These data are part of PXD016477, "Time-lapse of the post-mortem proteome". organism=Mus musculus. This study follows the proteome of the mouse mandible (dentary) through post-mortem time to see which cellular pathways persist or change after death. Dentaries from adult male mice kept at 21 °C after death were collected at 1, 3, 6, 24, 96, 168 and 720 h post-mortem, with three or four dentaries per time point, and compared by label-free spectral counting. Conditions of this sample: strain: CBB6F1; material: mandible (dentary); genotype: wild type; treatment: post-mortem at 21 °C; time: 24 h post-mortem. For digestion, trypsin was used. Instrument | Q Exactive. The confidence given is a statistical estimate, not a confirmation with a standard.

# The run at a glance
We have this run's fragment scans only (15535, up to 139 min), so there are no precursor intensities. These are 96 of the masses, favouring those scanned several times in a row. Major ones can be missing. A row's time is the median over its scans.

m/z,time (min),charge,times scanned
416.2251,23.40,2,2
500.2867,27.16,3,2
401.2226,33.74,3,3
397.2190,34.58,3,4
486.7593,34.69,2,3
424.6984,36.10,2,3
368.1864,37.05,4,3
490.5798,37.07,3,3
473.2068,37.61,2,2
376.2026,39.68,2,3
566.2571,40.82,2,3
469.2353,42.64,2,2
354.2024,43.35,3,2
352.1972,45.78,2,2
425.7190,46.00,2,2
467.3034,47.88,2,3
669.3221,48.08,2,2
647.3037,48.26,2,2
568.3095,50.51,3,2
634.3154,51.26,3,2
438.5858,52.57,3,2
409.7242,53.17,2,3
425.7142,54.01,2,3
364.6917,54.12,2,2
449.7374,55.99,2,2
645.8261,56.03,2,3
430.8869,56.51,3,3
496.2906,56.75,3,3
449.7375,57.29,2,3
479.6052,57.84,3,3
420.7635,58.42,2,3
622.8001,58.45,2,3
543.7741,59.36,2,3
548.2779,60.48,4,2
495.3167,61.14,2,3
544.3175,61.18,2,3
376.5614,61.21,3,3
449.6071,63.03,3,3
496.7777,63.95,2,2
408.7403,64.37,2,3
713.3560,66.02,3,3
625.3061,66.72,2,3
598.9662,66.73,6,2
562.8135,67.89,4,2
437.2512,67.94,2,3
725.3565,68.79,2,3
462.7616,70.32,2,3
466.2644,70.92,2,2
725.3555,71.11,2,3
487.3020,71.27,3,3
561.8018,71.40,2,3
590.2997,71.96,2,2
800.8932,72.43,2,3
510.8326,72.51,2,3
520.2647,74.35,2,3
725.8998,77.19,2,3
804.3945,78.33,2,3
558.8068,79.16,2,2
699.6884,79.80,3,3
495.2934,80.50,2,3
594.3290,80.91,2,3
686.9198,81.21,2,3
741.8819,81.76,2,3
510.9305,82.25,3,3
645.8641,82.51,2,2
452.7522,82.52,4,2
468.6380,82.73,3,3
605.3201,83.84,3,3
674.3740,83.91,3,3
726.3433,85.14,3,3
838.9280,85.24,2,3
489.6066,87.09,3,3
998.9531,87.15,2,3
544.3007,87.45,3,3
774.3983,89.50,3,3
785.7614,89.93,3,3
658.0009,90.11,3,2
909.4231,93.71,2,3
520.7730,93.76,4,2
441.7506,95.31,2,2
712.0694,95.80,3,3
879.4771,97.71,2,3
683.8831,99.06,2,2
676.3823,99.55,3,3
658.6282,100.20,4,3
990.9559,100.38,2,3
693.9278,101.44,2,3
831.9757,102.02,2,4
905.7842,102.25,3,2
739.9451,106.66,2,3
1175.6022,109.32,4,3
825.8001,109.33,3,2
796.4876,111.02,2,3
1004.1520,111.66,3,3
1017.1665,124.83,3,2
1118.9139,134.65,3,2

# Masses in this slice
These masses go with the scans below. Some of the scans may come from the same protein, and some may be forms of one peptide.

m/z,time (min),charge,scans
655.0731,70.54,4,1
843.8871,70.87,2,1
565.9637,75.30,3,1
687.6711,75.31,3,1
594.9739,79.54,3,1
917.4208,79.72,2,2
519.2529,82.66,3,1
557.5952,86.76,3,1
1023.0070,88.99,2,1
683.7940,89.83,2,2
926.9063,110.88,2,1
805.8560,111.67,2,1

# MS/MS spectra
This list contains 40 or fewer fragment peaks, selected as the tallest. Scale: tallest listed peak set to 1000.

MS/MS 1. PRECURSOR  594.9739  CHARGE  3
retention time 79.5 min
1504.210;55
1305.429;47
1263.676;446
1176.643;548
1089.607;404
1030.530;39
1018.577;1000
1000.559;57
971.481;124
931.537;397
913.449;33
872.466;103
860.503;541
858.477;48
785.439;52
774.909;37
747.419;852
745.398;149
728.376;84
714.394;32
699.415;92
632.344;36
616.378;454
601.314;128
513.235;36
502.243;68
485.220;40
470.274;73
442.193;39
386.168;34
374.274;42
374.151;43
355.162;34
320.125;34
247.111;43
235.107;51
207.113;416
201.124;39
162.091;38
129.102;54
Annotation:
m/z 374.27: y3
m/z 616.38: y6
m/z 747.42: y7
m/z 860.50: y8
m/z 931.54: y9
m/z 1018.58: y10
m/z 1089.61: y11
m/z 1176.64: y12
m/z 1263.68: y13
m/z 632.34: y13²⁺
m/z 774.91: y16²⁺
m/z 235.11: b2
m/z 129.10: y1-H2O
m/z 1000.56: y10-H2O
m/z 207.11: a2
m/z 201.12: internal-LS
m/z 320.13: internal-FGD
m/z 374.15: internal-MGNA
What it could be: {"SFGDLSSASAIMGNAKVK": 0.99}

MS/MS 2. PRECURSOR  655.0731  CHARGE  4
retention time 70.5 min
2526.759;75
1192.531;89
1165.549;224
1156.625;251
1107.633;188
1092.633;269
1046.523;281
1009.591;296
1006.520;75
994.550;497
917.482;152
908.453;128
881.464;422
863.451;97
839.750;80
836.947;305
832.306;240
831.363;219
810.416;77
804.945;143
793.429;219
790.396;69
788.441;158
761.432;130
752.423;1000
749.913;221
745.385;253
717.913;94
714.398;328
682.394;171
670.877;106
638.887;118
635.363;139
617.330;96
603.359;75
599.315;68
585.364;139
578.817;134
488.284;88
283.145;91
Annotation:
m/z 1009.59: y10
m/z 1156.63: y11
m/z 578.82: y11²⁺
m/z 635.36: y12²⁺
m/z 670.88: y13²⁺
m/z 714.40: y14²⁺
m/z 749.91: y15²⁺
m/z 793.43: y16²⁺
m/z 836.95: y17²⁺
m/z 1092.63: y11-CH4SO
m/z 603.36: y12-CH4SO²⁺
m/z 682.39: y14-CH4SO²⁺
m/z 717.91: y15-CH4SO²⁺
m/z 761.43: y16-CH4SO²⁺
m/z 804.95: y17-CH4SO²⁺
m/z 283.15: a2
What it could be: {"YFDSFGDLSSASAIM[Oxidation]GNAKVKAHGK": 0.90}

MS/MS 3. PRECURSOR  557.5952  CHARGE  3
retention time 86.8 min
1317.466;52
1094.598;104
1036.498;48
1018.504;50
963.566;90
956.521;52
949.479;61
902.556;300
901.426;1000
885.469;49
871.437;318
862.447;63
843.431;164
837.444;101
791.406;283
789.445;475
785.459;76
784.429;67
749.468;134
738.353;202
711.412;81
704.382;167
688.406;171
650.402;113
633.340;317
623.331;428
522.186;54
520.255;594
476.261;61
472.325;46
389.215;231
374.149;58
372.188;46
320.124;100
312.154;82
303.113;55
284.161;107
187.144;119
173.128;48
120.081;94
Annotation:
m/z 389.22: y4
m/z 520.26: y5
m/z 633.34: y6
m/z 704.38: y7
m/z 791.41: y8
m/z 862.45: y9
m/z 949.48: y10
m/z 522.19: b5
m/z 372.19: y4-NH3
m/z 1018.50: y11-H2O
m/z 303.11: internal-MGN
m/z 320.12: internal-FGD
m/z 374.15: internal-MGNA
m/z 120.08: imm. F
What it could be: {"DSFGDLSSASAIMGNAK": 0.99}

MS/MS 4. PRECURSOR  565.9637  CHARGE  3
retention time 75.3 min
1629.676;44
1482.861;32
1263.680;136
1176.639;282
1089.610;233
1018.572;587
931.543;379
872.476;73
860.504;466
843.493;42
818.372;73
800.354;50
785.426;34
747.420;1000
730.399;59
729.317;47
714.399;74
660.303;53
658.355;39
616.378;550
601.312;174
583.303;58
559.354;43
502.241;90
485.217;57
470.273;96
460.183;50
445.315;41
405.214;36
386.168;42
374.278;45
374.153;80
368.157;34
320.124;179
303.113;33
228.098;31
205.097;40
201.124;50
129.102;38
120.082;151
Relative to scan 1, this peptide measures about 87.03 Da lighter. Shared peaks include that scan's y6, y7, y8, y9, y10, y11, y12 and y13.
Annotation:
m/z 374.28: y3
m/z 445.32: y4
m/z 559.35: y5
m/z 616.38: y6
m/z 747.42: y7
m/z 860.50: y8
m/z 931.54: y9
m/z 1018.57: y10
m/z 1089.61: y11
m/z 1176.64: y12
m/z 1263.68: y13
m/z 205.10: b2
m/z 320.12: b3
m/z 129.10: y1-H2O
m/z 730.40: y7-NH3
m/z 660.30: b7-H2O
m/z 818.37: b9-H2O
m/z 201.12: internal-LS
m/z 303.11: internal-MGN
m/z 374.15: internal-MGNA
m/z 120.08: imm. F
What it could be: {"FGDLSSASAIMGNAKVK": 0.99}

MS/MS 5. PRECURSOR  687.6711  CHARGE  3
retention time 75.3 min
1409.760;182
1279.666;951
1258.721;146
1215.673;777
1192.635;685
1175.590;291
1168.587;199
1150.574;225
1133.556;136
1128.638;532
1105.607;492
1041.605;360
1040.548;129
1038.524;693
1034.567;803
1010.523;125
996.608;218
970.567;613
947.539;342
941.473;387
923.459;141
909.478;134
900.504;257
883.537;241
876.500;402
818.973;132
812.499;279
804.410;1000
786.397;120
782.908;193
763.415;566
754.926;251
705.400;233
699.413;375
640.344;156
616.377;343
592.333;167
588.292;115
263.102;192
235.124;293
Annotation:
m/z 616.38: y6
m/z 763.42: y7
m/z 876.50: y8
m/z 947.54: y9
m/z 1034.57: y10
m/z 1105.61: y11
m/z 1192.64: y12
m/z 1279.67: y13
m/z 640.34: y13²⁺
m/z 782.91: y16²⁺
m/z 263.10: b2
m/z 699.41: y7-CH4SO
m/z 812.50: y8-CH4SO
m/z 883.54: y9-CH4SO
m/z 970.57: y10-CH4SO
m/z 1041.61: y11-CH4SO
m/z 1128.64: y12-CH4SO
m/z 1175.59: y12-NH3
m/z 1215.67: y13-CH4SO
What it could be: {"FDSFGDLSSASAIM[Oxidation]GNAKVK": 0.99}

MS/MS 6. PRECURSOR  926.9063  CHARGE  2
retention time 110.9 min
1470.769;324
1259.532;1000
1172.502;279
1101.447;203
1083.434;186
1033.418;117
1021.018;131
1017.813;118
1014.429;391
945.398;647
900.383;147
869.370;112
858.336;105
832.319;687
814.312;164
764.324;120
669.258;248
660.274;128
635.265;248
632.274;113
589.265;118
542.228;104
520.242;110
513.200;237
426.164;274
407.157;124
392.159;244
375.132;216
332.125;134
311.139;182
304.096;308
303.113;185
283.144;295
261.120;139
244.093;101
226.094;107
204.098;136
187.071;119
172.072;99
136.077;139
Annotation:
m/z 204.10: y2
m/z 261.12: y3
m/z 392.16: y4
m/z 311.14: b2
m/z 426.16: b3
m/z 513.20: b4
m/z 660.27: b5
m/z 832.32: b7
m/z 945.40: b8
m/z 187.07: y2-NH3
m/z 244.09: y3-NH3
m/z 375.13: y4-NH3
m/z 814.31: b7-H2O
m/z 1014.43: b9-H2O
m/z 1101.45: b10-H2O
m/z 1172.50: b11-H2O
m/z 1259.53: b12-H2O
m/z 283.14: a2
m/z 632.27: a5
m/z 172.07: internal-GN
m/z 303.11: internal-MGN
m/z 407.16: internal-DSFG
m/z 136.08: imm. Y
What it could be: {"YFDSFGDLSSASAIMGNA": 0.99}

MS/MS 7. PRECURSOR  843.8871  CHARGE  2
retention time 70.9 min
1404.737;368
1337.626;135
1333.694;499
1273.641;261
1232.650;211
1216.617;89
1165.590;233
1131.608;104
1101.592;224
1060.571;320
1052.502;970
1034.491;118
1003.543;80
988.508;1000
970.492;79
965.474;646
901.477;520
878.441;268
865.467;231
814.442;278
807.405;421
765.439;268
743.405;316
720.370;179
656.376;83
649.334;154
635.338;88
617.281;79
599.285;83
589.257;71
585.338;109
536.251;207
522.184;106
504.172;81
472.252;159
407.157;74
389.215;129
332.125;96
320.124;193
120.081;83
Relative to scan 3, this peptide measures about 16.00 Da heavier. The peaks in common include that scan's b5 and y4. Moved by the same mass: scan 3's y5 to 536.25, y6 to 649.33, y7 to 720.37, y8 to 807.41, y9 to 878.44.
Annotation:
m/z 389.22: y4
m/z 536.25: y5
m/z 649.33: y6
m/z 720.37: y7
m/z 807.41: y8
m/z 878.44: y9
m/z 965.47: y10
m/z 1052.50: y11
m/z 1165.59: y12
m/z 407.16: b4
m/z 522.18: b5
m/z 472.25: y5-CH4SO
m/z 585.34: y6-CH4SO
m/z 656.38: y7-CH4SO
m/z 743.41: y8-CH4SO
m/z 814.44: y9-CH4SO
m/z 901.48: y10-CH4SO
m/z 988.51: y11-CH4SO
m/z 1034.49: y11-H2O
m/z 1101.59: y12-CH4SO
m/z 1216.62: y13-CH4SO
m/z 1273.64: y14-CH4SO
m/z 332.13: b3-H2O
m/z 504.17: b5-H2O
m/z 320.12: internal-FGD
m/z 120.08: imm. F
What it could be: {"DSFGDLSSASAIM[Oxidation]GNAK": 0.99}

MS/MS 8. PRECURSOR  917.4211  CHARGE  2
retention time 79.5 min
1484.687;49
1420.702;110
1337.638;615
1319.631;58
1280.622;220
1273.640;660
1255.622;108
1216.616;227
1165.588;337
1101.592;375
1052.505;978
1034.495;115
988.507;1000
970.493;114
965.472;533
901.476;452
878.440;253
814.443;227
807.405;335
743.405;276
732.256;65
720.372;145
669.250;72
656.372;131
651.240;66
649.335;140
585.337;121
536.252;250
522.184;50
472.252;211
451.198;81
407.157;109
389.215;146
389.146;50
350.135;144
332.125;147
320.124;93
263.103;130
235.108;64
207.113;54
Compared with scan 7, this peptide measures about 147.07 Da heavier. Recurring here: scan 7's y5, y6, y7, y8, y9, y10, y11 and y12. Shifted by that mass: scan 7's b5 to 669.25 (b6 here).
Annotation:
m/z 389.22: y4
m/z 536.25: y5
m/z 649.34: y6
m/z 720.37: y7
m/z 807.41: y8
m/z 878.44: y9
m/z 965.47: y10
m/z 1052.51: y11
m/z 1165.59: y12
m/z 1280.62: y13
m/z 1337.64: y14
m/z 263.10: b2
m/z 350.14: b3
m/z 669.25: b6
m/z 472.25: y5-CH4SO
m/z 585.34: y6-CH4SO
m/z 656.37: y7-CH4SO
m/z 743.41: y8-CH4SO
m/z 814.44: y9-CH4SO
m/z 901.48: y10-CH4SO
m/z 988.51: y11-CH4SO
m/z 1034.50: y11-H2O
m/z 1101.59: y12-CH4SO
m/z 1216.62: y13-CH4SO
m/z 1273.64: y14-CH4SO
m/z 1319.63: y14-H2O
m/z 1420.70: y15-CH4SO
m/z 332.13: b3-H2O
m/z 651.24: b6-H2O
m/z 235.11: a2
m/z 320.12: internal-FGD
m/z 407.16: internal-DSFG
What it could be: {"FDSFGDLSSASAIM[Oxidation]GNAK": 0.99}

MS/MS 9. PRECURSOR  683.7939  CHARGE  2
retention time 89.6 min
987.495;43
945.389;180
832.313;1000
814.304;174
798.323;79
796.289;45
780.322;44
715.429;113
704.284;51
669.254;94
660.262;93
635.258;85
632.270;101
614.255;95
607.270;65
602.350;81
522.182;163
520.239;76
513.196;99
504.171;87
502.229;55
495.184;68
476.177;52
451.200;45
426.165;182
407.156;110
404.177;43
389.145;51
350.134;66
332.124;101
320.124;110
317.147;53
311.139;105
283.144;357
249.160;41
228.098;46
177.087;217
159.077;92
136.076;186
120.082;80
Compared with scan 6, the neutral mass is about 486.22 Da lighter. Shared peaks include scan 6's b2, b3, b4, b5, b7 and b8.
Annotation:
m/z 177.09: y2
m/z 311.14: b2
m/z 426.17: b3
m/z 513.20: b4
m/z 660.26: b5
m/z 832.31: b7
m/z 945.39: b8
m/z 159.08: y2-H2O
m/z 317.15: y4-H2O
m/z 404.18: y5-H2O
m/z 495.18: b4-H2O
m/z 814.30: b7-H2O
m/z 283.14: a2
m/z 632.27: a5
m/z 320.12: internal-FGD
m/z 332.12: internal-FDS-H2O
m/z 350.13: internal-FDS
m/z 407.16: internal-DSFG
m/z 120.08: imm. F
m/z 136.08: imm. Y
What it could be: {"YFDSFGDLSSASA": 0.99}

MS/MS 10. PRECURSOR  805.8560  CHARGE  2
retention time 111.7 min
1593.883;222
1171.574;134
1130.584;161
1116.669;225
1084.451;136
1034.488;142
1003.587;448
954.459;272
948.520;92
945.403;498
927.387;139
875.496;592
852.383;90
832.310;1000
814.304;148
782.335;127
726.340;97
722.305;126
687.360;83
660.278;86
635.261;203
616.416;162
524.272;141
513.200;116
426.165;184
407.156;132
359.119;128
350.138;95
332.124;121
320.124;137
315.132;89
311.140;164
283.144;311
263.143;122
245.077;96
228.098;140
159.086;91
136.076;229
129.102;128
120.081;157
Against scan 6, the neutral mass is about 242.10 Da lighter. Recurring here: that scan's b2, b3, b4, b5, b7 and b8.
Annotation:
m/z 263.14: y2
m/z 311.14: b2
m/z 426.17: b3
m/z 513.20: b4
m/z 660.28: b5
m/z 832.31: b7
m/z 945.40: b8
m/z 814.30: b7-H2O
m/z 927.39: b8-H2O
m/z 283.14: a2
m/z 320.12: internal-FGD
m/z 332.12: internal-FDS-H2O
m/z 350.14: internal-FDS
m/z 407.16: internal-DSFG
m/z 120.08: imm. F
m/z 136.08: imm. Y
What it could be: {"YFDSFGDLSSASAIM": 0.99}

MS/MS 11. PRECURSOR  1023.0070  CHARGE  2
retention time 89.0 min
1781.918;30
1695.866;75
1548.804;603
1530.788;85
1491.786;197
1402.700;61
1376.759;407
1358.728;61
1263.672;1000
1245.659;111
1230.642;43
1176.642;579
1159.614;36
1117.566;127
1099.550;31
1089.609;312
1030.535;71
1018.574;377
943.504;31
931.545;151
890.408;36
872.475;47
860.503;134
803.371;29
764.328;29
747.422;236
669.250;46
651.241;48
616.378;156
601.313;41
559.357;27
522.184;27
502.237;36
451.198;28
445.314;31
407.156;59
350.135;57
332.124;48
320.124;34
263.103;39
Against scan 5, the neutral mass is about 15.99 Da lighter. Recurring here: that scan's b2 and y6. Moved by the same mass: that scan's y7 to 747.42, y8 to 860.50, y9 to 931.55, y10 to 1018.57, y11 to 1089.61.
Annotation:
m/z 445.31: y4
m/z 559.36: y5
m/z 616.38: y6
m/z 747.42: y7
m/z 860.50: y8
m/z 931.55: y9
m/z 1018.57: y10
m/z 1089.61: y11
m/z 1176.64: y12
m/z 1263.67: y13
m/z 1376.76: y14
m/z 1491.79: y15
m/z 1548.80: y16
m/z 1695.87: y17
m/z 263.10: b2
m/z 350.14: b3
m/z 669.25: b6
m/z 1159.61: y12-NH3
m/z 1245.66: y13-H2O
m/z 1530.79: y16-H2O
m/z 332.12: b3-H2O
m/z 651.24: b6-H2O
m/z 764.33: b7-H2O
m/z 320.12: internal-FGD
m/z 407.16: internal-DSFG
What it could be: {"FDSFGDLSSASAIMGNAKVK": 0.99}

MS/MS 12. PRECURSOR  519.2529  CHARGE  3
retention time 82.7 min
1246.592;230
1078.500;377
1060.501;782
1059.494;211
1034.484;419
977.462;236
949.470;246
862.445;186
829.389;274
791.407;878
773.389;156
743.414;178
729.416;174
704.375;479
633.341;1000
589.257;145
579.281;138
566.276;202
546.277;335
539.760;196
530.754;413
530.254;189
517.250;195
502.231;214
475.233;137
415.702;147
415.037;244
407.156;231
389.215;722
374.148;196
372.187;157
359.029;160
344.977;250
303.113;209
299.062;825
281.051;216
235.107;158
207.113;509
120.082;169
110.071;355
Compared with scan 3, this peptide measures about 115.03 Da lighter. Recurring here: scan 3's y4, y6, y7, y8, y9 and y10. Moved by the same mass: that scan's b5 to 407.16 (b4 here).
Annotation:
m/z 389.22: y4
m/z 633.34: y6
m/z 704.38: y7
m/z 791.41: y8
m/z 862.45: y9
m/z 949.47: y10
m/z 235.11: b2
m/z 407.16: b4
m/z 372.19: y4-NH3
m/z 773.39: y8-H2O
m/z 502.23: b5-H2O
m/z 589.26: b6-H2O
m/z 207.11: a2
m/z 303.11: internal-MGN
m/z 374.15: internal-MGNA
m/z 120.08: imm. F
What it could be: {"SFGDLSSASAIMGNAK": 0.99}

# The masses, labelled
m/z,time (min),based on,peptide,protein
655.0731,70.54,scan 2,YFDSFGDLSSASAIM[Oxidation]GNAKVKAHGK,Hbb-b1 (or a close relative)
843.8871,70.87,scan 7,DSFGDLSSASAIM[Oxidation]GNAK,Hbb-b1 (or a close relative)
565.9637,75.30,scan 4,FGDLSSASAIMGNAKVK,Hbb-b1 (or a close relative)
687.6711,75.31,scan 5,FDSFGDLSSASAIM[Oxidation]GNAKVK,Hbb-b1 (or a close relative)
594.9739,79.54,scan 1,SFGDLSSASAIMGNAKVK,Hbb-b1 (or a close relative)
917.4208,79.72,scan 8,FDSFGDLSSASAIM[Oxidation]GNAK,Hbb-b1 (or a close relative)
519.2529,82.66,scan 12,SFGDLSSASAIMGNAK,Hbb-b1 (or a close relative)
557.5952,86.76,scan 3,DSFGDLSSASAIMGNAK,Hbb-b1 (or a close relative)
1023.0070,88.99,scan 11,FDSFGDLSSASAIMGNAKVK,Hbb-b1 (or a close relative)
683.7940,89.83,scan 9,YFDSFGDLSSASA,Hbb-b1 (or a close relative)
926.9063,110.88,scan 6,YFDSFGDLSSASAIMGNA,Hbb-b1 (or a close relative)
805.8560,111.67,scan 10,YFDSFGDLSSASAIM,Hbb-b1 (or a close relative)

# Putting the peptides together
- Scans 1, 2, 3, 4, 5, 6, 7, 8, 9, 10, 11 and 12: 10 peptides of Hemoglobin subunit beta-1 (Hbb-b1, P02088). These scans cover residues 42-66 of its 147 residues. 2 of the peptides could also come from a close relative.